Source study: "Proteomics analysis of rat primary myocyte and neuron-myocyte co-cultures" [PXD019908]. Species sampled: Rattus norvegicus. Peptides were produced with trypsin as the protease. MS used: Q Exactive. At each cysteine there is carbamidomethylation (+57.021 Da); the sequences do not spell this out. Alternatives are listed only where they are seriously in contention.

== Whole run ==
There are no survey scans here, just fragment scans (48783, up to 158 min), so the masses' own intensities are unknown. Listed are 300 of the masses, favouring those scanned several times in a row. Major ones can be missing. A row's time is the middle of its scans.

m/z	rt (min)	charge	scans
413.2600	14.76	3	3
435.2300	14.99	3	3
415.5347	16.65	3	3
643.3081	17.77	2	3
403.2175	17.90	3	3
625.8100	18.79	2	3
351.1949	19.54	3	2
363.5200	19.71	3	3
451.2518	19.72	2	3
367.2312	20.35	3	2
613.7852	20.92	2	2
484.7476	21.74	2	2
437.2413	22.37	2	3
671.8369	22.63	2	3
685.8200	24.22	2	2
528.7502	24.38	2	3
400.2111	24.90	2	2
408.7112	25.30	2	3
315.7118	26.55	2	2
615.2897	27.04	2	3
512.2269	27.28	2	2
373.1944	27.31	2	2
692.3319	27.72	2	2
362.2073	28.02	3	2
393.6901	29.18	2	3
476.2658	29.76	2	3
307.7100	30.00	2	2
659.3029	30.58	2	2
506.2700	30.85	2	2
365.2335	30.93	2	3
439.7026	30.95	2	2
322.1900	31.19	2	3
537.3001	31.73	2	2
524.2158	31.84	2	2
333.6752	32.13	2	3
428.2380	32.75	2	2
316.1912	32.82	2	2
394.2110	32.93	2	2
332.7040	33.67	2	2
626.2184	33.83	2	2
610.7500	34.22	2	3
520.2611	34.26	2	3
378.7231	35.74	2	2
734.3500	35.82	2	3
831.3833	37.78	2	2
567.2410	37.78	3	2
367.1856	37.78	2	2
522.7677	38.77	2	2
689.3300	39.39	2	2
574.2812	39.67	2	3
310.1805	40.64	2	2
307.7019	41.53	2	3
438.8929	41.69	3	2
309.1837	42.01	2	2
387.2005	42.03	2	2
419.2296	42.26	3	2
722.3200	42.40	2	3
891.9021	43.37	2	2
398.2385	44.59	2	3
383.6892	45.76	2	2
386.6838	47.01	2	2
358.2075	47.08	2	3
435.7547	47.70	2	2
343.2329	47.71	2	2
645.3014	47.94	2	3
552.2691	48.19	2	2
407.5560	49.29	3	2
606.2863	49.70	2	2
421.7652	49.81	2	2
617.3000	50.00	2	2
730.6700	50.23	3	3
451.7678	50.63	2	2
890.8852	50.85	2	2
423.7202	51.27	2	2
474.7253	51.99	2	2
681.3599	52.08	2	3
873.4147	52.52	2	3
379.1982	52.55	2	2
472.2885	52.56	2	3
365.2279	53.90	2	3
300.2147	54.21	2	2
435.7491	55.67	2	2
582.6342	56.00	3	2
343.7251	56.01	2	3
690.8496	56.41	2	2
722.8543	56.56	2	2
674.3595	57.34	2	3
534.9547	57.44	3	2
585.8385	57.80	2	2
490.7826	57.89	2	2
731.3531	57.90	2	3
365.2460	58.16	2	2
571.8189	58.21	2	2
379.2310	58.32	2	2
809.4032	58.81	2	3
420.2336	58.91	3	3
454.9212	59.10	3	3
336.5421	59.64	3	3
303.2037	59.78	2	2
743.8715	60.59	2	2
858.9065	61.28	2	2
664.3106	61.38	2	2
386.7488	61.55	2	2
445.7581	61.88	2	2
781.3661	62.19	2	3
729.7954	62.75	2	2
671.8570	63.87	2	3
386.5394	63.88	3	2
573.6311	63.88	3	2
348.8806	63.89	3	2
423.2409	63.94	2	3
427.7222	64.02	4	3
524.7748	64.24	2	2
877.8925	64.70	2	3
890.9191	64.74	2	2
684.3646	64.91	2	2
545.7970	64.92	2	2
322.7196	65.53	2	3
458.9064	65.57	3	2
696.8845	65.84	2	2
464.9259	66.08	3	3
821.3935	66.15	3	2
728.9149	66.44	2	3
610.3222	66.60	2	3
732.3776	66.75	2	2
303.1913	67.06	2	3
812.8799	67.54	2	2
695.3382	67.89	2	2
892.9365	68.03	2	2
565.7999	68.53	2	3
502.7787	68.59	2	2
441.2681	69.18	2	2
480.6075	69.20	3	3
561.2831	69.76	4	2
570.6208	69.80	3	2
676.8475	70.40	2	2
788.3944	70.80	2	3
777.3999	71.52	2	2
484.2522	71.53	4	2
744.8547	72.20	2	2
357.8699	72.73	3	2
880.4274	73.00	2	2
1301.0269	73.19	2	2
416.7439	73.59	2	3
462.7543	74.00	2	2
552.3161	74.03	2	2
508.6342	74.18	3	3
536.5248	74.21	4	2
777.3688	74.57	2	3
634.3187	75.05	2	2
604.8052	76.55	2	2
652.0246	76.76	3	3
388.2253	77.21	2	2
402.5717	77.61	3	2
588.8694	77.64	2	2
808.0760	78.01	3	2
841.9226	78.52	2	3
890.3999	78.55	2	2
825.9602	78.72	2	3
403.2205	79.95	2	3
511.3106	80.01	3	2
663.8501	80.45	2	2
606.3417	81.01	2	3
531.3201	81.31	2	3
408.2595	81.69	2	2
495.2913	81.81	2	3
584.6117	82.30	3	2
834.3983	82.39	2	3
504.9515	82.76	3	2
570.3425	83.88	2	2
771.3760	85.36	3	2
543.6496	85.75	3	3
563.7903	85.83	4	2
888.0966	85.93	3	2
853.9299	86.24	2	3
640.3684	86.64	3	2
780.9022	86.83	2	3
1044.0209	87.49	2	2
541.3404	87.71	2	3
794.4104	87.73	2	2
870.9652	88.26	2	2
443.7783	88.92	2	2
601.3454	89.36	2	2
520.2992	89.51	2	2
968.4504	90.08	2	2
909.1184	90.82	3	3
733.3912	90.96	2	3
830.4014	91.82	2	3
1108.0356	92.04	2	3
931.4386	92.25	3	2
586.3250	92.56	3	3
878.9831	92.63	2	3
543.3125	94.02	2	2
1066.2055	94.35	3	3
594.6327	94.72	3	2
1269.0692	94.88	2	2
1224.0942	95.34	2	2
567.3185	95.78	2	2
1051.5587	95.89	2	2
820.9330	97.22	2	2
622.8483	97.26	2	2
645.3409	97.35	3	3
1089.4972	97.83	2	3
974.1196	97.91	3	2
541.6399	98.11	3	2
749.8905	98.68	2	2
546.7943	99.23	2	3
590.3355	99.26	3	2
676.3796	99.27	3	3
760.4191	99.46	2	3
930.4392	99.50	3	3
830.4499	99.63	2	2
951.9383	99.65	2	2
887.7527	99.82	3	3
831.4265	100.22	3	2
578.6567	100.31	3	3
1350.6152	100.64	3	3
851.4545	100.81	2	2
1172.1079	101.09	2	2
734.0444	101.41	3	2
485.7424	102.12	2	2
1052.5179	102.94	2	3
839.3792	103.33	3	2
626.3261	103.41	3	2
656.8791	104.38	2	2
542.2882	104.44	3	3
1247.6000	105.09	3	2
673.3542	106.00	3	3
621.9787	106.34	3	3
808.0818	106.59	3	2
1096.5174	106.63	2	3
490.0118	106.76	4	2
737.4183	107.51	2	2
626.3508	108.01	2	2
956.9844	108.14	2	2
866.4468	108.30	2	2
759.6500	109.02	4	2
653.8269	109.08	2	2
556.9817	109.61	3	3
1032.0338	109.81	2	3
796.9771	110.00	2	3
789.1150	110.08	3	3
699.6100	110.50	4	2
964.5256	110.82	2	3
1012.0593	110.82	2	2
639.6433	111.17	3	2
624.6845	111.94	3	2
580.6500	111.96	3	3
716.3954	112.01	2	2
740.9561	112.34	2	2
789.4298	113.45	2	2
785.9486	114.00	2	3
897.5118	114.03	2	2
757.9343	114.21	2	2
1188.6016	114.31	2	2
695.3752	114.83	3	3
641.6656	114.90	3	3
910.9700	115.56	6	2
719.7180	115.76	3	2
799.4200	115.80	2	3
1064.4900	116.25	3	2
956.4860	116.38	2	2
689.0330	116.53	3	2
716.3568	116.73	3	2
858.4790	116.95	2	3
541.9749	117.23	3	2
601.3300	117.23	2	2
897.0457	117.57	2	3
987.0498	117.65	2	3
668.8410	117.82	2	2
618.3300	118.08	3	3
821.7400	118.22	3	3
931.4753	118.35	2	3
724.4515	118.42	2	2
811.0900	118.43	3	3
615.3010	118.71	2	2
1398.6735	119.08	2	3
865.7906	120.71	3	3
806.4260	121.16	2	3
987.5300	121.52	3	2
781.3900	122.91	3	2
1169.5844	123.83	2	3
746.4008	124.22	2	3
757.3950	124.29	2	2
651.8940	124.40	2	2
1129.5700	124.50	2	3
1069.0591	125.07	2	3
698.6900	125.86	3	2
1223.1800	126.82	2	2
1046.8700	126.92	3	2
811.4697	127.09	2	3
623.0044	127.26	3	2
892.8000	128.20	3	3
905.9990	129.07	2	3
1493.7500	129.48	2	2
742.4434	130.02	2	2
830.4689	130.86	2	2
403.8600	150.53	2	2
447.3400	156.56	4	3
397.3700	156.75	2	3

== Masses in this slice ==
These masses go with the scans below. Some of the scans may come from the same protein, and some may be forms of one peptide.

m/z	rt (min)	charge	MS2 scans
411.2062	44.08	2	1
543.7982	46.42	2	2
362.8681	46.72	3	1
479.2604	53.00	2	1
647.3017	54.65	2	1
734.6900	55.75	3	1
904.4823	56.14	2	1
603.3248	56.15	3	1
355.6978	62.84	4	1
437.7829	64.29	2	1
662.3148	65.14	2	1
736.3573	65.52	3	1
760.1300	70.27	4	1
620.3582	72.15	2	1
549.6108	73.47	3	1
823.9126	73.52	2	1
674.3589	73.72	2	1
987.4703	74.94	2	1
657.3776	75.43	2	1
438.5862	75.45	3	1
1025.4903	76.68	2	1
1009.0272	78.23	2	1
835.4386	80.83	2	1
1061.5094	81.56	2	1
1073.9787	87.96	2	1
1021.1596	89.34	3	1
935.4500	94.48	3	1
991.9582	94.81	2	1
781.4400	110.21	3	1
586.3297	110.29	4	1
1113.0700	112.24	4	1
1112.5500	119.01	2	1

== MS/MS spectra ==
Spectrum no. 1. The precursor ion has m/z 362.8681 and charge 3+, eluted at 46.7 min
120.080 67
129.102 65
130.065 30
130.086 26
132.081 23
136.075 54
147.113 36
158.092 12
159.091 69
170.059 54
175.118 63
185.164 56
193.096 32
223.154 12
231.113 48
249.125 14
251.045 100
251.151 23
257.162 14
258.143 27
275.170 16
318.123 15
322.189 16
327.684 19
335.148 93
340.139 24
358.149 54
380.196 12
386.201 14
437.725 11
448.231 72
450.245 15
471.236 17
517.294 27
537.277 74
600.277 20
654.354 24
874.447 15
Peptide: VIGYHLEQK
Assignment confidence: 99%
Could also be: none
Source protein: Titin (Ttn, A0A8I5ZUN3)
Assignments: 129.102 (y1-H2O) | 185.164 (a2) | 136.075 (immonium Y) | 358.149 (int. GYH) | 147.113 (y1) | 258.143 (y2-NH3) | 517.294 (y4) | 130.086 (y1-NH3) | 654.354 (y5) | 327.684 (y5++) | 471.236 (int. IGYH) | 275.170 (y2) | 874.447 (y7) | 386.201 (y3-H2O) | 257.162 (y2-H2O) | 437.725 (y7++)

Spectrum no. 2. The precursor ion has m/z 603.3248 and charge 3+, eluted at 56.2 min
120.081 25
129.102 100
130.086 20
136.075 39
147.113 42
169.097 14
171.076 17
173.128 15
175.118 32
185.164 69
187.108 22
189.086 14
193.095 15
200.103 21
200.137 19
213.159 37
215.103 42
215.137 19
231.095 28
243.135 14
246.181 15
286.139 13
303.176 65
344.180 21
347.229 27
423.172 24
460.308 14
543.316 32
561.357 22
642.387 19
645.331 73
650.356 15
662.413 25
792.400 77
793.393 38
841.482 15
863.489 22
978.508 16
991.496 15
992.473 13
Peptide: AKTEIVSTDSNTTLTVK
Assignment confidence: 99%
Could also be: none
Source protein: Titin (Ttn, A0A8I5ZUN3)
Assignments: 129.102 (y1-H2O) | 147.113 (y1) | 543.316 (b5) | 347.229 (y3) | 662.413 (y6) | 561.357 (y5) | 863.489 (y8) | 344.180 (int. TEI) | 130.086 (y1-NH3) | 200.137 (b2) | 642.387 (b6) | 978.508 (y9) | 246.181 (y2) | 460.308 (y4)
Probable co-eluting peptide: VDAQFGGIDQR (2+), giving 175.118 (y1) | 215.103 (b2) | 286.139 (b3) | 303.176 (y2) | 645.331 (y6) | 792.400 (y7) | 991.496 (y9)

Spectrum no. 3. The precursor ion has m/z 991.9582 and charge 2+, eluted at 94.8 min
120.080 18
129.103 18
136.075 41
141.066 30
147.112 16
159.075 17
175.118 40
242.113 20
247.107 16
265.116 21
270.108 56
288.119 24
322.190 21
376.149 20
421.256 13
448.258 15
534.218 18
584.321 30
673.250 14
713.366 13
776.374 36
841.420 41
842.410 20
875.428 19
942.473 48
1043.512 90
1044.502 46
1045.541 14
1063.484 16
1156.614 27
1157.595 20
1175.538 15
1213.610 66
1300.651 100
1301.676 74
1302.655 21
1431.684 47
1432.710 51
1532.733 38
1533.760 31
Peptide: GTEYTMSGLTTGAEYVFR
Assignment confidence: 99%
Could also be: none
Source protein: Titin (Ttn, A0A8I5ZUN3)
Assignments: 1300.651 (y12) | 1043.512 (y9) | 1213.610 (y11) | 270.108 (b3-H2O) | 942.473 (y8) | 1431.684 (y13) | 841.420 (y7) | 136.075 (immonium Y) | 175.118 (y1) | 1532.733 (y14) | 584.321 (y4) | 141.066 (b2-H2O) | 1156.614 (y10) | 288.119 (b3) | 322.190 (y2) | 265.116 (int. YT) | 120.080 (immonium F) | 534.218 (b5-H2O) | 159.075 (b2) | 247.107 (int. YT-H2O) | 421.256 (y3) | 713.366 (y5)

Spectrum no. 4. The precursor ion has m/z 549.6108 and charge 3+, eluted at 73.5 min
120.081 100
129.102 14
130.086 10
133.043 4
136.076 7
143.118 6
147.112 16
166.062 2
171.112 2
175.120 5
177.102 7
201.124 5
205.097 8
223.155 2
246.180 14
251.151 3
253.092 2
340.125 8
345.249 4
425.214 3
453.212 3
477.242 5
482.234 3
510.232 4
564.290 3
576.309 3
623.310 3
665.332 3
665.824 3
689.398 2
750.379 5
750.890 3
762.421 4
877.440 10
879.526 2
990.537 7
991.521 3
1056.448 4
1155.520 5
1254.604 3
Peptide: FGISDHIDSACVVVK
Assignment confidence: 99%
Could also be: none
Source protein: Titin (Ttn, A0A8I5ZUN3)
Assignments: 120.081 (immonium F) | 147.112 (y1) | 129.102 (y1-H2O) | 246.180 (y2) | 877.440 (y8) | 130.086 (y1-NH3) | 340.125 (int. SDH) | 205.097 (b2) | 177.102 (a2) | 990.537 (y9) | 143.118 (int. GI-CO) | 750.379 (y14++) | 201.124 (int. IS) | 345.249 (y3) | 762.421 (y7) | 133.043 (immonium C(cam)) | 665.332 (y12++) | 564.290 (y10++) | 251.151 (int. HI) | 171.112 (int. GI) | 223.155 (int. HI-CO) | 253.092 (int. DH)

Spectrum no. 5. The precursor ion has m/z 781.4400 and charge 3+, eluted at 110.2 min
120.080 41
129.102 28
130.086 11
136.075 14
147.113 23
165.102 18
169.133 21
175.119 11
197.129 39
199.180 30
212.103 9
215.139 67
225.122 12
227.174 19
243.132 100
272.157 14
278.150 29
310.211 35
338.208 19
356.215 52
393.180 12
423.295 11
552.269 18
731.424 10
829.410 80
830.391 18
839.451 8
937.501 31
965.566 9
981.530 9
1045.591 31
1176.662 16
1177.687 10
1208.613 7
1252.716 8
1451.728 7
Peptide: ELLLPVLIKDHLEPPEIDMK
Assignment confidence: 99%
Could also be: none
Source protein: Titin (Ttn, A0A8I5ZUN3)
Assignments: 243.132 (b2) | 829.410 (y7) | 215.139 (a2) | 356.215 (b3) | 197.129 (int. PV) | 310.211 (int. LPV) | 937.501 (y16++) | 199.180 (int. LL-CO) | 278.150 (y2) | 129.102 (y1-H2O) | 147.113 (y1) | 169.133 (int. PV-CO) | 227.174 (int. LL) | 338.208 (b3-H2O) | 552.269 (int. PPEID) | 393.180 (y3) | 225.122 (b2-H2O) | 423.295 (int. LLPV) | 130.086 (y1-NH3) | 839.451 (y14++) | 1451.728 (y12) | 1208.613 (y10)

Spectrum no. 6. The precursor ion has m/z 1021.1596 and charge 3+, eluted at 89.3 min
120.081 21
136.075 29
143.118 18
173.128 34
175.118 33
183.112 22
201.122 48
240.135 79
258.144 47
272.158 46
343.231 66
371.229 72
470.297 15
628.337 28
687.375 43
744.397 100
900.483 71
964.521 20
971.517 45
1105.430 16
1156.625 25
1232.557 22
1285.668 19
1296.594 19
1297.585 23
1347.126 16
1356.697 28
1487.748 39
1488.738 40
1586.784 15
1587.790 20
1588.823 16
Peptide: VTGLVEGNEYEFHVMAENAAGVGPASGISR
Assignment confidence: 90%
Could also be: none
Source protein: Titin (Ttn, A0A8I5ZUN3)
Assignments: 744.397 (y8) | 240.135 (b3-H2O) | 371.229 (b4) | 900.483 (y10) | 343.231 (a4) | 201.122 (b2) | 258.144 (b3) | 272.158 (int. TGL) | 971.517 (y11) | 687.375 (y7) | 1487.748 (y16) | 173.128 (a2) | 175.118 (y1) | 136.075 (immonium Y) | 1356.697 (y15) | 1156.625 (y13) | 183.112 (b2-H2O) | 120.081 (immonium F) | 1587.790 (y17 M+1) | 1285.668 (y14) | 1296.594 (y25++) | 1586.784 (y17) | 470.297 (b5)

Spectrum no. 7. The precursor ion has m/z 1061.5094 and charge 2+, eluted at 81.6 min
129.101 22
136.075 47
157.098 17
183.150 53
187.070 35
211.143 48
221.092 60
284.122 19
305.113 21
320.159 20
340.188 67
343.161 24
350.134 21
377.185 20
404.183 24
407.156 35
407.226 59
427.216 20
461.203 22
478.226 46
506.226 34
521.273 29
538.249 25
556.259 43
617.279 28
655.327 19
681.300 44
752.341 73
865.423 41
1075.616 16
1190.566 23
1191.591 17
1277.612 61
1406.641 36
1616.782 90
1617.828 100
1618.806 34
Peptide: YGVGEPLESEPVIACNPYK
Assignment confidence: 99%
Could also be: none
Source protein: Titin (Ttn, A0A8I5ZUN3)
Assignments: 1616.782 (y14) | 752.341 (y6) | 1277.612 (y11) | 221.092 (b2) | 407.226 (y3) | 183.150 (int. PL-CO) | 211.143 (int. PL) | 136.075 (immonium Y) | 478.226 (a5) | 681.300 (y5) | 556.259 (int. PLESE) | 865.423 (y7) | 1406.641 (y12) | 187.070 (int. GE) | 506.226 (b5) | 521.273 (y4) | 343.161 (int. GVGE) | 1190.566 (y10) | 129.101 (y1-H2O) | 427.216 (int. PLES) | 320.159 (b3) | 377.185 (b4) | 284.122 (int. GEP) | 157.098 (int. GV)

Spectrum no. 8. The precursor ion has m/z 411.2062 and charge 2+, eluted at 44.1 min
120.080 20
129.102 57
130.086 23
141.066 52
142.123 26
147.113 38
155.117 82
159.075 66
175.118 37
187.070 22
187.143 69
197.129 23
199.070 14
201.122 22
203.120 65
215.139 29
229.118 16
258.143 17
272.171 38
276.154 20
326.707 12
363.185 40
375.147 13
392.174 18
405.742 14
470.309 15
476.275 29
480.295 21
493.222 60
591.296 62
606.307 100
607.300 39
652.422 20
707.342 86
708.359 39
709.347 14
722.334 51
Peptide: VMDLSEK
Assignment confidence: 99%
Could also be: none
Source protein: Titin (Ttn, A0A8I5ZUN3)
Assignments: 203.120 (a2) | 591.296 (y5) | 129.102 (y1-H2O) | 722.334 (y6) | 363.185 (y3) | 147.113 (y1) | 476.275 (y4) | 130.086 (y1-NH3) | 276.154 (y2) | 258.143 (y2-H2O)

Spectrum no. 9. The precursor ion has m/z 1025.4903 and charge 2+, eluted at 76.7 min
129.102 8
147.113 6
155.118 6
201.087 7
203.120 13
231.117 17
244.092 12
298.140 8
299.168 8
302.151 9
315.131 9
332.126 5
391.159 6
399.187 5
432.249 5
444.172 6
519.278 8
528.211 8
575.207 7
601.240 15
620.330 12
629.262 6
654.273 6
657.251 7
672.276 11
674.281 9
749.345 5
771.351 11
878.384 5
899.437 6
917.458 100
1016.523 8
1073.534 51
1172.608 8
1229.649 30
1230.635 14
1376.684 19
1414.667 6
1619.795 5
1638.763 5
Peptide: VMAENEFGVGVPAETSDAVK
Assignment confidence: 99%
Could also be: none
Source protein: Titin (Ttn, A0A8I5ZUN3)
Assignments: 917.458 (y9) | 1073.534 (y11) | 1229.649 (y13) | 1376.684 (y14) | 231.117 (b2) | 203.120 (a2) | 620.330 (y6) | 244.092 (int. EN) | 302.151 (b3) | 315.131 (int. AEN) | 674.281 (b6) | 519.278 (y5) | 1016.523 (y10) | 129.102 (y1-H2O) | 1172.608 (y12) | 298.140 (int. PAE) | 528.211 (b5-NH3) | 201.087 (int. AE) | 657.251 (b6-NH3) | 147.113 (y1) | 444.172 (int. AENE) | 899.437 (y9-H2O) | 391.159 (int. NEF) | 399.187 (int. PAET) | 432.249 (y4) | 332.126 (int. MAE) | 878.384 (b8) | 1619.795 (y16)

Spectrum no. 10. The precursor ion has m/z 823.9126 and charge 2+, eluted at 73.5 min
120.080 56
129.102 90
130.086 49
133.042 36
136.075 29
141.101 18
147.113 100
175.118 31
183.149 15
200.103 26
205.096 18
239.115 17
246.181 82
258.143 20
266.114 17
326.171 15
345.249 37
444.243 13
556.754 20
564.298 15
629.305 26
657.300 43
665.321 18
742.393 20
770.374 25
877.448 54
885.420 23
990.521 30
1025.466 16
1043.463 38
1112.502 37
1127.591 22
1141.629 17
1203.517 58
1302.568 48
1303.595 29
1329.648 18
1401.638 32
Same neutral mass as scan 4, in a different charge state and at about the same time. The peaks in common include scan 4's b2, y1, y2, y3, y8, y9, y10++ and y12++.
Peptide: FGISDHIDSACVVVK
Assignment confidence: 99%
Could also be: none
Source protein: Titin (Ttn, A0A8I5ZUN3)
Assignments: 147.113 (y1) | 129.102 (y1-H2O) | 246.181 (y2) | 1203.517 (b11) | 120.080 (immonium F) | 877.448 (y8) | 130.086 (y1-NH3) | 1302.568 (b12) | 657.300 (b6) | 1043.463 (b10) | 345.249 (y3) | 133.042 (immonium C(cam)) | 1401.638 (b13) | 990.521 (y9) | 629.305 (a6) | 770.374 (b7) | 885.420 (b8) | 1127.591 (y10) | 742.393 (a7) | 258.143 (int. GIS) | 205.096 (b2) | 1329.648 (y12) | 665.321 (y12++) | 1025.466 (b10-H2O) | 564.298 (y10++)

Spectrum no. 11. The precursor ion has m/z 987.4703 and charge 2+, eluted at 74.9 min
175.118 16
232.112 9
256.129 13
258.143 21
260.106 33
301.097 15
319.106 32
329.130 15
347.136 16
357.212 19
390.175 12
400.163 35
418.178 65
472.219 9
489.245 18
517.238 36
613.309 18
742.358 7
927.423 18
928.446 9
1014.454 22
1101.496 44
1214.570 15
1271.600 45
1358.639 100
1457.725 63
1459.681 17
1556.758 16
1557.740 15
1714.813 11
Peptide: VCSAVVSGLSSGQEYQFR
Assignment confidence: 99%
Could also be: none
Source protein: Titin (Ttn, A0A8I5ZUN3)
Assignments: 1358.639 (y12) | 418.178 (b4) | 1457.725 (y13) | 1271.600 (y11) | 1101.496 (y9) | 517.238 (b5) | 400.163 (b4-H2O) | 260.106 (b2) | 319.106 (int. CSA) | 1014.454 (y8) | 258.143 (int. SAV) | 357.212 (int. SAVV) | 927.423 (y7) | 613.309 (y4) | 489.245 (a5) | 347.136 (b3) | 1556.758 (y14) | 175.118 (y1) | 329.130 (b3-H2O) | 301.097 (int. CSA-H2O) | 1214.570 (y10) | 1714.813 (y16) | 232.112 (a2) | 742.358 (y5)

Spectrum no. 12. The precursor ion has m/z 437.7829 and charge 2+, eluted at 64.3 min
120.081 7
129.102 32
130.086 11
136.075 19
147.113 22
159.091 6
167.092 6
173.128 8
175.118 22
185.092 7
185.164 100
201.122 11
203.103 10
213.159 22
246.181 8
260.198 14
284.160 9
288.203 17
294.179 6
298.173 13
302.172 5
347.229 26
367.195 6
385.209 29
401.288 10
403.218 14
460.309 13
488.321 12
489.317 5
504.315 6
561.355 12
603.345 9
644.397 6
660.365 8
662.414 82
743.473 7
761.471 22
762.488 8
Peptide: IVTTLSIK
Assignment confidence: 99%
Could also be: none
Source protein: Titin (Ttn, A0A8I5ZUN3)
Assignments: 185.164 (a2) | 662.414 (y6) | 129.102 (y1-H2O) | 347.229 (y3) | 147.113 (y1) | 761.471 (y7) | 213.159 (b2) | 403.218 (int. TTLS) | 260.198 (y2) | 460.309 (y4) | 561.355 (y5) | 130.086 (y1-NH3) | 201.122 (int. VT) | 203.103 (int. TT) | 284.160 (int. VTT-H2O) | 173.128 (int. VT-CO) | 185.092 (int. TT-H2O) | 743.473 (y7-H2O) | 644.397 (y6-H2O) | 302.172 (int. VTT)

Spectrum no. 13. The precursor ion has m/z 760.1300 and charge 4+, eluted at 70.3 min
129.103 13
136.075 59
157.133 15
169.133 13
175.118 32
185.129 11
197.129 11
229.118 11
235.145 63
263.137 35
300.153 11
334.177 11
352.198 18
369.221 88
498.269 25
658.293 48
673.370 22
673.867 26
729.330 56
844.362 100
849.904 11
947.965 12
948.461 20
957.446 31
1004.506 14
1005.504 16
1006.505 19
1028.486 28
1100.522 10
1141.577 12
Peptide: VYAENAAGIGKPSHSSEPVLAIDACEPPR as its M+2 isotope
Assignment confidence: 90%
Could also be: none
Source protein: Titin (Ttn, A0A8I5ZUN3)
Assignments: 844.362 (y7) | 369.221 (y3) | 235.145 (a2) | 136.075 (immonium Y) | 729.330 (y6) | 658.293 (y5) | 263.137 (b2) | 175.118 (y1) | 957.446 (y8) | 1028.486 (y9) | 498.269 (y4) | 948.461 (b19++ M+1) | 352.198 (y3-NH3) | 157.133 (int. LA-CO) | 1004.506 (b20++) | 169.133 (int. PV-CO) | 1141.577 (y10) | 947.965 (b19++) | 197.129 (int. PV) | 300.153 (int. AID) | 229.118 (int. ID) | 185.129 (int. LA) | 334.177 (b3) | 849.904 (b17++)

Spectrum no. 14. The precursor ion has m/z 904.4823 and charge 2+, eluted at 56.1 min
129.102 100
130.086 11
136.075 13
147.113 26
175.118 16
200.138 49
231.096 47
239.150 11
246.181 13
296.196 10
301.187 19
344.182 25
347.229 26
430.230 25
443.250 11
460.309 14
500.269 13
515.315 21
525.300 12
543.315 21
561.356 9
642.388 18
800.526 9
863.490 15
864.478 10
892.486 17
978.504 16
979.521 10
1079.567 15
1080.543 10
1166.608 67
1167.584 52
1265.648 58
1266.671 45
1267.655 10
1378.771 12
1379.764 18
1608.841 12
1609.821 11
The same neutral mass as scan 2, in a different charge state and at about the same time. The peaks in common include scan 2's b6, y1, y2, y3, y4, y5, y8 and y9.
Peptide: AKTEIVSTDSNTTLTVK
Assignment confidence: 99%
Could also be: none
Source protein: Titin (Ttn, A0A8I5ZUN3)
Assignments: 129.102 (y1-H2O) | 1166.608 (y11) | 1265.648 (y12) | 200.138 (b2) | 231.096 (int. TE) | 347.229 (y3) | 147.113 (y1) | 430.230 (b4) | 344.182 (int. TEI) | 543.315 (b5) | 301.187 (b3) | 642.388 (b6) | 978.504 (y9) | 1079.567 (y10) | 863.490 (y8) | 460.309 (y4) | 246.181 (y2) | 1608.841 (y15) | 525.300 (b5-H2O) | 130.086 (y1-NH3) | 443.250 (int. TEIV) | 561.356 (y5)

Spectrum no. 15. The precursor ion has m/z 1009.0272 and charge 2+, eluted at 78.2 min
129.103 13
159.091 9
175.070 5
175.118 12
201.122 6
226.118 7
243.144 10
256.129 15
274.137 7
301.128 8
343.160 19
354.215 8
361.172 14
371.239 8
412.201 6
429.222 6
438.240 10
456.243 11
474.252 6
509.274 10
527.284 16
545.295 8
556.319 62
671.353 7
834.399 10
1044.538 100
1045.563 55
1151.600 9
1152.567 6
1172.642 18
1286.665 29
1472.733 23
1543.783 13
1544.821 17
Peptide: SSVSLAWNKPIYDGGAPVR
Assignment confidence: 99%
Could also be: none
Source protein: Titin (Ttn, A0A8I5ZUN3)
Assignments: 1044.538 (y10) | 556.319 (y6) | 1286.665 (y12) | 1472.733 (y13) | 343.160 (b4-H2O) | 1172.642 (y11) | 527.284 (b6-H2O) | 256.129 (b3-H2O) | 361.172 (b4) | 1543.783 (y14) | 175.118 (y1) | 456.243 (b5-H2O) | 834.399 (y8) | 243.144 (int. NK) | 159.091 (immonium W) | 301.128 (int. WN) | 371.239 (y3) | 354.215 (y3-NH3) | 545.295 (b6) | 671.353 (y7) | 226.118 (int. GAP) | 274.137 (b3) | 201.122 (int. SL) | 429.222 (int. WNK) | 474.252 (b5) | 175.070 (b2)

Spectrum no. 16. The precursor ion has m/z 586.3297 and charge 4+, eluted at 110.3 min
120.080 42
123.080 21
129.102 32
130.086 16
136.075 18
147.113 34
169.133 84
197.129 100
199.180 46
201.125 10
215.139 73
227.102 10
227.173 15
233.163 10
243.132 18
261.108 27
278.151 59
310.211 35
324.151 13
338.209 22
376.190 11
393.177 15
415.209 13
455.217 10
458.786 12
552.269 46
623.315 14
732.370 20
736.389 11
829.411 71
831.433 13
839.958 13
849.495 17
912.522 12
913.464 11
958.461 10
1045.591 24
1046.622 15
Same neutral mass as scan 5, in a different charge state and at about the same time. The peaks in common include that scan's b2, y1, y2, y3 and y7.
Peptide: ELLLPVLIKDHLEPPEIDMK
Assignment confidence: 90%
Could also be: none
Source protein: Titin (Ttn, A0A8I5ZUN3)
Assignments: 215.139 (a2) | 829.411 (y7) | 278.151 (y2) | 552.269 (int. PPEID) | 310.211 (int. LPV) | 147.113 (y1) | 129.102 (y1-H2O) | 338.209 (b3-H2O) | 732.370 (y6) | 243.132 (b2) | 130.086 (y1-NH3) | 393.177 (y3) | 415.209 (y7++) | 958.461 (y8)

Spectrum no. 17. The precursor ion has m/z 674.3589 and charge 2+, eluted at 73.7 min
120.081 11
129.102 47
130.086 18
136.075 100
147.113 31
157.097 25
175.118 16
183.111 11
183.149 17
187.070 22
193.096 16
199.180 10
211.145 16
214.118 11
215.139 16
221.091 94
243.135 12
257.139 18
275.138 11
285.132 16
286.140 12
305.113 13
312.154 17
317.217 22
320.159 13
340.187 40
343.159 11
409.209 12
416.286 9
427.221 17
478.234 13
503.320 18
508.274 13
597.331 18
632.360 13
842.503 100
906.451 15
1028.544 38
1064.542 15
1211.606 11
Peptide: YGVGEPLESVAVK
Assignment confidence: 99%
Could also be: none
Source protein: Titin (Ttn, A0A8I5ZUN3)
Assignments: 136.075 (immonium Y) | 842.503 (y8) | 221.091 (b2) | 129.102 (y1-H2O) | 340.187 (int. EPL) | 147.113 (y1) | 157.097 (int. GV) | 187.070 (int. GE) | 317.217 (y3) | 130.086 (y1-NH3) | 503.320 (y5) | 183.149 (int. PL-CO) | 193.096 (a2) | 211.145 (int. PL) | 215.139 (int. LE-CO) | 632.360 (y6) | 320.159 (b3) | 243.135 (int. LE) | 286.140 (int. VGE) | 343.159 (int. GVGE) | 214.118 (int. GVG) | 416.286 (y4)

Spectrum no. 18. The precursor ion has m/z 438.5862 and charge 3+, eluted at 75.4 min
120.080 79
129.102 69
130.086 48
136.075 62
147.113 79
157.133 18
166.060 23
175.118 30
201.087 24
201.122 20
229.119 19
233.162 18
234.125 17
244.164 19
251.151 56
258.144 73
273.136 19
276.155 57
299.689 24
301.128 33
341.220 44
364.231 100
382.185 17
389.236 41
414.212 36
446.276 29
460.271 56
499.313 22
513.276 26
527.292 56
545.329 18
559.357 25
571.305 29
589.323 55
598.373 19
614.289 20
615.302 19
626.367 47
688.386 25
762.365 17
Peptide: ILHYVVEALEK
Assignment confidence: 95%
Could also be: none
Source protein: Titin (Ttn, A0A8I5ZUN3)
Assignments: 364.231 (b3) | 147.113 (y1) | 258.144 (y2-H2O) | 129.102 (y1-H2O) | 136.075 (immonium Y) | 276.155 (y2) | 460.271 (y4) | 527.292 (b4) | 251.151 (int. LH) | 589.323 (y5) | 130.086 (y1-NH3) | 626.367 (b5) | 389.236 (y3) | 414.212 (int. LHY) | 301.128 (int. HY) | 571.305 (y5-H2O) | 688.386 (y6) | 201.087 (int. EA) | 201.122 (int. VE-CO) | 598.373 (a5) | 273.136 (int. HY-CO) | 229.119 (int. VE)

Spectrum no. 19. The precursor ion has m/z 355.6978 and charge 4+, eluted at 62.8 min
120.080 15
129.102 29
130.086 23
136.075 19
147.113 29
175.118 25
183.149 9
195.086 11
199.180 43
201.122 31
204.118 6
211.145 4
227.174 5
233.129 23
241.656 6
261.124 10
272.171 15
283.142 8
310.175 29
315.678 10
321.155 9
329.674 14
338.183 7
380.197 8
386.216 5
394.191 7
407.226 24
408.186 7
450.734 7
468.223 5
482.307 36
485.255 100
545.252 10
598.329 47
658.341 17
Peptide: IGHNVHLELPYK
Assignment confidence: 99%
Could also be: none
Source protein: Titin (Ttn, A0A8I5ZUN3)
Assignments: 129.102 (y1-H2O) | 147.113 (y1) | 310.175 (y2) | 407.226 (y3) | 130.086 (y1-NH3) | 136.075 (immonium Y) | 658.341 (b6) | 329.674 (b6++) | 450.734 (b8++) | 204.118 (y3++) | 386.216 (b7++)

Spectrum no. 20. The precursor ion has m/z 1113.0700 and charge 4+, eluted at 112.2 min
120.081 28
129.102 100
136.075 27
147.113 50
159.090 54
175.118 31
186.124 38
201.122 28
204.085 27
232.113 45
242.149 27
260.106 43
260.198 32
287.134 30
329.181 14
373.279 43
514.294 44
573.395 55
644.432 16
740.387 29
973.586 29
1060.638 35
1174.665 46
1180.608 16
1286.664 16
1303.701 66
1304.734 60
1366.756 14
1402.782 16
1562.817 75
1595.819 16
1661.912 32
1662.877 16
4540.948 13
Peptide: AGISGKPEPTIEWYKDDKELQTNALVCVENSTDLASILIK as its M+3 isotope
Assignment confidence: 50%
Could also be: AGISGKPEPTIEWYKDDKELQTN[Deamidated]ALVCVENSTDLASILIK as its M+2 isotope, 30%; AGISGKPEPTIEWYKDDKELQ[Deamidated]TNALVCVENSTDLASILIK as its M+2 isotope, 5%
Source protein: Titin (Ttn, A0A8I5ZUN3)
Assignments, taking the likeliest candidate: 129.102 (y1-H2O) | 1562.817 (y14) | 1303.701 (y12) | 573.395 (y5) | 159.090 (immonium W) | 147.113 (y1) | 1174.665 (y11) | 232.113 (int. VC-CO) | 514.294 (b6) | 373.279 (y3) | 260.106 (int. VC) | 186.124 (int. GK) | 1060.638 (y10) | 260.198 (y2) | 287.134 (int. TNA) | 973.586 (y9) | 740.387 (b8) | 201.122 (int. IS) | 136.075 (immonium Y) | 242.149 (b3) | 644.432 (y6) | 1180.608 (b12) | 1286.664 (y12-NH3) | 1402.782 (y13) | 329.181 (b4)

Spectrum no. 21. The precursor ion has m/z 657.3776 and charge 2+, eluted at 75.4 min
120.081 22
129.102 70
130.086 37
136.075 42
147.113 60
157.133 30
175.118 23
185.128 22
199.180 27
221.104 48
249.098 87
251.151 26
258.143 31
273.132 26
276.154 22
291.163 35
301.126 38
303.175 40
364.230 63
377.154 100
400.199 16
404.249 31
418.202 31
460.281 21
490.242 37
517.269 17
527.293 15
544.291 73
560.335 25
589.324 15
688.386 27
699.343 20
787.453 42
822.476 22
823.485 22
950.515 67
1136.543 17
Same neutral mass as scan 18, in a different charge state and at about the same time. Shared peaks include scan 18's b3, b4, y1, y2, y4, y5 and y6.
Peptide: ILHYVVEALEK
Assignment confidence: 99%
Could also be: none
Source protein: Titin (Ttn, A0A8I5ZUN3)
Assignments: 544.291 (y9++) | 129.102 (y1-H2O) | 950.515 (y8) | 364.230 (b3) | 147.113 (y1) | 136.075 (immonium Y) | 787.453 (y7) | 301.126 (int. HY) | 130.086 (y1-NH3) | 258.143 (y2-H2O) | 157.133 (int. AL-CO) | 199.180 (a2) | 688.386 (y6) | 251.151 (int. LH) | 273.132 (int. HY-CO) | 276.154 (y2) | 185.128 (int. AL) | 460.281 (y4) | 400.199 (int. HYV) | 589.324 (y5) | 527.293 (b4)

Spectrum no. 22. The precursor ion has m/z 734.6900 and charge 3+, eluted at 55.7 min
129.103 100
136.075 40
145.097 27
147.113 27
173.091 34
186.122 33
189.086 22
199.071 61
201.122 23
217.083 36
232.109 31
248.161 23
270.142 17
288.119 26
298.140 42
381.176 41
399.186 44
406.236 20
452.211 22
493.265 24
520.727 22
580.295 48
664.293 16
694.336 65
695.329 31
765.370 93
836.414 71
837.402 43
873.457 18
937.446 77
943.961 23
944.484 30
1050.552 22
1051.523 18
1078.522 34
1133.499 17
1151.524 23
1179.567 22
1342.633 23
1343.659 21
Peptide: ESVTADAGKYEITAANSSGTTK as its M+1 isotope
Assignment confidence: 99%
Could also be: none
Source protein: Titin (Ttn, A0A8I5ZUN3)
Assignments: 129.103 (y1-H2O) | 765.370 (y8) | 937.446 (y10) | 836.414 (y9) | 694.336 (y7) | 199.071 (b2-H2O) | 580.295 (y6) | 399.186 (b4-H2O) | 298.140 (b3-H2O) | 136.075 (immonium Y) | 217.083 (b2) | 173.091 (int. TA) | 186.122 (int. GK) | 147.113 (y1) | 145.097 (int. TA-CO) | 288.119 (int. TAD) | 493.265 (y5) | 1151.524 (b11) | 201.122 (int. VT) | 248.161 (y2) | 1342.633 (y13) | 1050.552 (y11) | 189.086 (a2) | 1179.567 (y12) | 406.236 (y4) | 1133.499 (b11-H2O)

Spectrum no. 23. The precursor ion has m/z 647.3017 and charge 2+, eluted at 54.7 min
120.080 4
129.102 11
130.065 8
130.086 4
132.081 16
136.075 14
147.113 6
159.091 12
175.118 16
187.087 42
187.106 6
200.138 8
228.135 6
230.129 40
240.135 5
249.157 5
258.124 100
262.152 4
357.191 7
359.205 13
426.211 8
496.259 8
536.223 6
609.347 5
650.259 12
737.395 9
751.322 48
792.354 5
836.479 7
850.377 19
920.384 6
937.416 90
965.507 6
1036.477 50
Peptide: AWVSVTNNCSR
Assignment confidence: 99%
Could also be: none
Source protein: Titin (Ttn, A0A8I5ZUN3)
Assignments: 258.124 (b2) | 937.416 (y8) | 1036.477 (y9) | 751.322 (y6) | 230.129 (a2) | 850.377 (y7) | 175.118 (y1) | 650.259 (y5) | 159.091 (immonium W) | 426.211 (b4-H2O) | 357.191 (b3) | 187.106 (int. VS) | 920.384 (y8-NH3) | 536.223 (y4) | 262.152 (y2)

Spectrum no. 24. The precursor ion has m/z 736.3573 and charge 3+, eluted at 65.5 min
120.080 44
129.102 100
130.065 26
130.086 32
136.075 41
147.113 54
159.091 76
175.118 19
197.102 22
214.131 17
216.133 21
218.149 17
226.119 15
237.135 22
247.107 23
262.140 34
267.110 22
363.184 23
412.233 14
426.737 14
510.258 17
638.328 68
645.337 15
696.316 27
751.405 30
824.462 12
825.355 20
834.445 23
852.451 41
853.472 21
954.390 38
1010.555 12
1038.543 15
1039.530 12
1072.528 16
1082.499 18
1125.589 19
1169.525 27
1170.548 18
Peptide: GRPTPEITWSKEEGEFTDK
Assignment confidence: 99%
Could also be: none
Source protein: Titin (Ttn, A0A8I5ZUN3)
Assignments: 129.102 (y1-H2O) | 159.091 (immonium W) | 638.328 (b6) | 147.113 (y1) | 120.080 (immonium F) | 852.451 (b8) | 954.390 (y8) | 262.140 (y2) | 130.086 (y1-NH3) | 751.405 (b7) | 1169.525 (y10) | 696.316 (y6) | 363.184 (y3) | 834.445 (b8-H2O) | 197.102 (b2-NH3) | 216.133 (int. SK) | 825.355 (y7) | 1125.589 (b10) | 1082.499 (y9) | 214.131 (b2) | 510.258 (y4) | 1038.543 (b9) | 412.233 (b4) | 426.737 (b8++) | 824.462 (a8)

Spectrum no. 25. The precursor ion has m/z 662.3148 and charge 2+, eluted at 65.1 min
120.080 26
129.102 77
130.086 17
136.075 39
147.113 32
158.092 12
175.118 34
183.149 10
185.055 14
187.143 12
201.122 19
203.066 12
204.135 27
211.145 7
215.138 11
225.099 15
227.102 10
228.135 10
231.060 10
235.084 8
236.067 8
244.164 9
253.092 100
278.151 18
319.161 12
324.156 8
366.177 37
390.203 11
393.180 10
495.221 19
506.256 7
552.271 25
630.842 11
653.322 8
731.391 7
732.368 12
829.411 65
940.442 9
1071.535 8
Relative to scan 16, this peptide measures about 1018.67 Da lighter. Recurring here: that scan's y1, y2, y3, y6 and y7.
Peptide: DHLEPPEIDMK
Assignment confidence: 99%
Could also be: none
Source protein: Titin (Ttn, A0A8I5ZUN3)
Assignments: 253.092 (b2) | 129.102 (y1-H2O) | 829.411 (y7) | 366.177 (b3) | 147.113 (y1) | 495.221 (b4) | 278.151 (y2) | 130.086 (y1-NH3) | 225.099 (a2) | 732.368 (y6) | 393.180 (y3) | 227.102 (int. EP) | 940.442 (y8-H2O) | 324.156 (int. EPP) | 235.084 (b2-H2O) | 1071.535 (y9) | 506.256 (y4)

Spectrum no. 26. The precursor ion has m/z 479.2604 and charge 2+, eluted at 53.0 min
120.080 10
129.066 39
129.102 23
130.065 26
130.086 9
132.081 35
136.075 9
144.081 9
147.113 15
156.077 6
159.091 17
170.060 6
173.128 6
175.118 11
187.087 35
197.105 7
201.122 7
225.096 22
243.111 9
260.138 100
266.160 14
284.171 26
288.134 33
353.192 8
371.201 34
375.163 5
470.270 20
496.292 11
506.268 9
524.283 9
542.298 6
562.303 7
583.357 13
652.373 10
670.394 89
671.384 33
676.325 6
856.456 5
Peptide: TWSIVSHK
Assignment confidence: 99%
Could also be: none
Source protein: Titin (Ttn, A0A8I5ZUN3)
Assignments: 260.138 (a2) | 670.394 (y6) | 371.201 (y3) | 288.134 (b2) | 284.171 (y2) | 129.102 (y1-H2O) | 225.096 (int. SH) | 470.270 (y4) | 159.091 (immonium W) | 147.113 (y1) | 266.160 (y2-H2O) | 583.357 (y5) | 652.373 (y6-H2O) | 130.086 (y1-NH3) | 353.192 (y3-H2O) | 201.122 (int. SI) | 173.128 (int. SI-CO) | 375.163 (b3) | 856.456 (y7)

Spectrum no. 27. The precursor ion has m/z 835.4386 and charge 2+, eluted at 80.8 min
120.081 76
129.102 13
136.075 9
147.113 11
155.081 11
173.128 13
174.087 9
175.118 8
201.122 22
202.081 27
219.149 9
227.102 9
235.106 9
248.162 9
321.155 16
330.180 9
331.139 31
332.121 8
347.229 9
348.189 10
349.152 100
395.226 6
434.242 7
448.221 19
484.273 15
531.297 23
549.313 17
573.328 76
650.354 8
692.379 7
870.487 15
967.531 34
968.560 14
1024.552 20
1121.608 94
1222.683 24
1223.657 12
Peptide: NSFVTPGPPSIPEVTK
Assignment confidence: 99%
Could also be: none
Source protein: Titin (Ttn, A0A8I5ZUN3)
Assignments: 349.152 (b3) | 1121.608 (y11) | 573.328 (y5) | 120.081 (immonium F) | 967.531 (y9) | 331.139 (b3-H2O) | 202.081 (b2) | 1222.683 (y12) | 201.122 (int. VT) | 1024.552 (y10) | 448.221 (b4) | 321.155 (a3) | 484.273 (y9++) | 870.487 (y8) | 129.102 (y1-H2O) | 173.128 (int. VT-CO) | 147.113 (y1) | 155.081 (int. PG) | 348.189 (int. FVT) | 248.162 (y2) | 330.180 (int. FVT-H2O) | 235.106 (int. SF) | 174.087 (a2) | 347.229 (y3) | 227.102 (int. PE) | 332.121 (b3-NH3) | 395.226 (int. PPSI)

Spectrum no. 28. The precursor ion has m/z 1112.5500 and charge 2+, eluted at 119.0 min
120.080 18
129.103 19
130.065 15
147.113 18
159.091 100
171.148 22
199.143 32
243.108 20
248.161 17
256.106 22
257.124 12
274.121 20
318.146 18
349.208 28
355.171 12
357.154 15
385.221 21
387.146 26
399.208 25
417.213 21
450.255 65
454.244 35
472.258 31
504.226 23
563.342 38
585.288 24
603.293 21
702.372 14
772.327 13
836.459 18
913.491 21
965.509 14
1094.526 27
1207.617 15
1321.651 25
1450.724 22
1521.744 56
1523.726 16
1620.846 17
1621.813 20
Peptide: VVWSMVAENLEECIITTTK as its M+1 isotope
Assignment confidence: 99%
Could also be: none
Source protein: Titin (Ttn, A0A8I5ZUN3)
Assignments: 159.091 (immonium W) | 450.255 (y4) | 1521.744 (y13) | 563.342 (y5) | 454.244 (b4-H2O) | 199.143 (b2) | 472.258 (b4) | 349.208 (y3) | 1094.526 (y9) | 1321.651 (y11) | 585.288 (b5-H2O) | 504.226 (int. VWSM) | 1450.724 (y12) | 171.148 (a2) | 256.106 (int. WS-H2O) | 385.221 (b3) | 603.293 (b5) | 274.121 (int. WS) | 129.103 (y1-H2O) | 147.113 (y1) | 318.146 (int. SMV) | 836.459 (y7) | 248.161 (y2) | 1620.846 (y14) | 1207.617 (y10) | 965.509 (y8) | 702.372 (b6)

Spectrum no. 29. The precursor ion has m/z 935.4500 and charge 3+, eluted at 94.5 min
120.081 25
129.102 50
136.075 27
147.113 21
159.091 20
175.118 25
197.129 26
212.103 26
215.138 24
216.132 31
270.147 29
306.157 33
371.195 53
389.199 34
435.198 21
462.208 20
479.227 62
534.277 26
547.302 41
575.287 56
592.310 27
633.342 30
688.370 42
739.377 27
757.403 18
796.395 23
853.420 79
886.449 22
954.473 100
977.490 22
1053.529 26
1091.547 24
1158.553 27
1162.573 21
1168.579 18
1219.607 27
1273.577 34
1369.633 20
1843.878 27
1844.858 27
Peptide: SSITLGWSKPVYDGGSDVTGYVVEMR as its M+1 isotope
Assignment confidence: 99%
Could also be: none
Source protein: Titin (Ttn, A0A8I5ZUN3)
Assignments: 954.473 (y8) | 853.420 (y7) | 371.195 (b4-H2O) | 389.199 (b4) | 306.157 (y2) | 216.132 (int. SK) | 633.342 (y5) | 270.147 (b3-H2O) | 136.075 (immonium Y) | 1843.878 (y17) | 197.129 (int. PV) | 1053.529 (y9) | 534.277 (y4) | 175.118 (y1) | 215.138 (int. IT) | 796.395 (y6) | 977.490 (y18-H2O++) | 435.198 (y3) | 159.091 (immonium W) | 1369.633 (y13) | 1168.579 (y10)

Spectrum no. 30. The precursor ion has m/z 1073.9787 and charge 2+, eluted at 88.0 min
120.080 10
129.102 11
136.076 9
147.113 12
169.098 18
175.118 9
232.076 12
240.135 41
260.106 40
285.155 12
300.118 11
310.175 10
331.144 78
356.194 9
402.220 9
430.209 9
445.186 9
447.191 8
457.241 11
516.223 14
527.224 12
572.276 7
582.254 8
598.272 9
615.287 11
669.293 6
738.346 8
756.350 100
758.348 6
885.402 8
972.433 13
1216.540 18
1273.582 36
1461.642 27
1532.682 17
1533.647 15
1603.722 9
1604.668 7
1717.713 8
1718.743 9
Peptide: VCAVNAAGMGPFSEPSDFYK
Assignment confidence: 99%
Could also be: none
Source protein: Titin (Ttn, A0A8I5ZUN3)
Assignments: 756.350 (y6) | 331.144 (b3) | 260.106 (b2) | 1273.582 (y11) | 1461.642 (y13) | 1216.540 (y10) | 1532.682 (y14) | 972.433 (y8) | 285.155 (int. AVN) | 232.076 (int. CA) | 147.113 (y1) | 527.224 (b5-NH3) | 129.102 (y1-H2O) | 300.118 (int. PSD) | 457.241 (y3) | 615.287 (b6) | 310.175 (y2) | 120.080 (immonium F) | 136.076 (immonium Y) | 1603.722 (y15) | 356.194 (int. AVNA) | 402.220 (a4) | 445.186 (int. CAVN) | 430.209 (b4) | 598.272 (b6-NH3) | 447.191 (int. PSDF) | 738.346 (y6-H2O) | 885.402 (y7) | 572.276 (y4) | 669.293 (b7-NH3)

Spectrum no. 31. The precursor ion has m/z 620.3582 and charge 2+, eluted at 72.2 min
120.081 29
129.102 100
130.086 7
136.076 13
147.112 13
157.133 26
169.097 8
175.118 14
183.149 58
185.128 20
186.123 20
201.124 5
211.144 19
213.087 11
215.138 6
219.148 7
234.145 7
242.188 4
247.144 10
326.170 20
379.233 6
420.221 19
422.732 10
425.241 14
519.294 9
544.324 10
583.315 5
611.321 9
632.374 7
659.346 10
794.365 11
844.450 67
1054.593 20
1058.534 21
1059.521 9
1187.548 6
Peptide: GKPIPDIVWSK
Assignment confidence: 99%
Could also be: none
Source protein: Titin (Ttn, A0A8I5ZUN3)
Assignments: 129.102 (y1-H2O) | 844.450 (y7) | 186.123 (b2) | 326.170 (int. IPD) | 1054.593 (y9) | 420.221 (y3) | 425.241 (int. PDIV) | 147.112 (y1) | 422.732 (y7++) | 519.294 (y4) | 611.321 (int. PDIVW) | 169.097 (b2-NH3) | 632.374 (y5) | 234.145 (y2) | 130.086 (y1-NH3) | 379.233 (b4-NH3)

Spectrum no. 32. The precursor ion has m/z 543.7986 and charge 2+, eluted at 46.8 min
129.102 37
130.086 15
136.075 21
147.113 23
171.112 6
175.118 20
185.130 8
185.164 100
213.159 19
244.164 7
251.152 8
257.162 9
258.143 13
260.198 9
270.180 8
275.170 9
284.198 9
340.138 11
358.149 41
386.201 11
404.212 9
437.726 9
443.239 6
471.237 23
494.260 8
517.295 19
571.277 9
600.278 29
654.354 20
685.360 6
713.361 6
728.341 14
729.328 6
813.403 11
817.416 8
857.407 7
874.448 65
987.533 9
Same neutral mass as scan 1, at another charge and at about the same time. The peaks in common include that scan's y1, y2, y4, y5 and y7++.
Peptide: VIGYHLEQK
Assignment confidence: 99%
Could also be: none
Source protein: Titin (Ttn, A0A8I5ZUN3)
Assignments: 185.164 (a2) | 358.149 (int. GYH) | 129.102 (y1-H2O) | 147.113 (y1) | 136.075 (immonium Y) | 654.354 (y5) | 517.295 (y4) | 213.159 (b2) | 130.086 (y1-NH3) | 258.143 (y2-NH3) | 386.201 (y3-H2O) | 257.162 (y2-H2O) | 404.212 (y3) | 275.170 (y2) | 437.726 (y7++) | 270.180 (b3) | 494.260 (y8++) | 817.416 (y6) | 857.407 (y7-NH3) | 171.112 (int. IG)

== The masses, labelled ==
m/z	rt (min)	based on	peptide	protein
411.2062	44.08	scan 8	VMDLSEK	Ttn
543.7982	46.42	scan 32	VIGYHLEQK	Ttn
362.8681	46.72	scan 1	VIGYHLEQK	Ttn
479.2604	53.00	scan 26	TWSIVSHK	Ttn
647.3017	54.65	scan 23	AWVSVTNNCSR	Ttn
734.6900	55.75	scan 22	ESVTADAGKYEITAANSSGTTK as its M+1 isotope	Ttn
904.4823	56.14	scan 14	AKTEIVSTDSNTTLTVK	Ttn
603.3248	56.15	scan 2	AKTEIVSTDSNTTLTVK	Ttn
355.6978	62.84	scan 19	IGHNVHLELPYK	Ttn
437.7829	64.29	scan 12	IVTTLSIK	Ttn
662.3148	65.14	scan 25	DHLEPPEIDMK	Ttn
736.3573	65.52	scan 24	GRPTPEITWSKEEGEFTDK	Ttn
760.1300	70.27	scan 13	VYAENAAGIGKPSHSSEPVLAIDACEPPR as its M+2 isotope	Ttn
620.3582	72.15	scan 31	GKPIPDIVWSK	Ttn
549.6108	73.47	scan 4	FGISDHIDSACVVVK	Ttn
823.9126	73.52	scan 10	FGISDHIDSACVVVK	Ttn
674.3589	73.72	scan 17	YGVGEPLESVAVK	Ttn
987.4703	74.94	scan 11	VCSAVVSGLSSGQEYQFR	Ttn
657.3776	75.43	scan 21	ILHYVVEALEK	Ttn
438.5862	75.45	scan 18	ILHYVVEALEK	Ttn
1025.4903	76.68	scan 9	VMAENEFGVGVPAETSDAVK	Ttn
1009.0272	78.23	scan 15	SSVSLAWNKPIYDGGAPVR	Ttn
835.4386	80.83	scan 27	NSFVTPGPPSIPEVTK	Ttn
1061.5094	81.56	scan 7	YGVGEPLESEPVIACNPYK	Ttn
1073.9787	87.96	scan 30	VCAVNAAGMGPFSEPSDFYK	Ttn
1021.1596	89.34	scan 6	VTGLVEGNEYEFHVMAENAAGVGPASGISR	Ttn
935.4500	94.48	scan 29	SSITLGWSKPVYDGGSDVTGYVVEMR as its M+1 isotope	Ttn
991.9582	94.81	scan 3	GTEYTMSGLTTGAEYVFR	Ttn
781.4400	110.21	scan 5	ELLLPVLIKDHLEPPEIDMK	Ttn
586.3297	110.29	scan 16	ELLLPVLIKDHLEPPEIDMK	Ttn
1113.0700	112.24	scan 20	AGISGKPEPTIEWYKDDKELQTNALVCVENSTDLASILIK as its M+3 isotope (uncertain)	Ttn
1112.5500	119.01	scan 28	VVWSMVAENLEECIITTTK as its M+1 isotope	Ttn

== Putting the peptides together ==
- Scans 1, 2, 3, 4, 5, 6, 7, 8, 9, 10, 11, 12, 13, 14, 15, 16, 17, 18, 19, 20, 21, 22, 23, 24, 25, 26, 27, 28, 29, 30, 31 and 32: 27 peptides of Titin (Ttn, A0A8I5ZUN3). These scans cover residues 24375-24393, 24514-24533, 24592-24609, 24861-24869, 25058-25068, 25207-25225, 25342-25360, 25773-25780, 26159-26175, 26288-26300, 26464-26481, 26648-26658, 26731-26741, 26785-26804, 26863-26884, 26975-26989, 27069-27097, 27219-27258, 27336-27354, 27386-27401, 27465-27484, 27506-27531, 27736-27743, 27751-27757, 27902-27913 and 28539-28568 of its 33800 residues.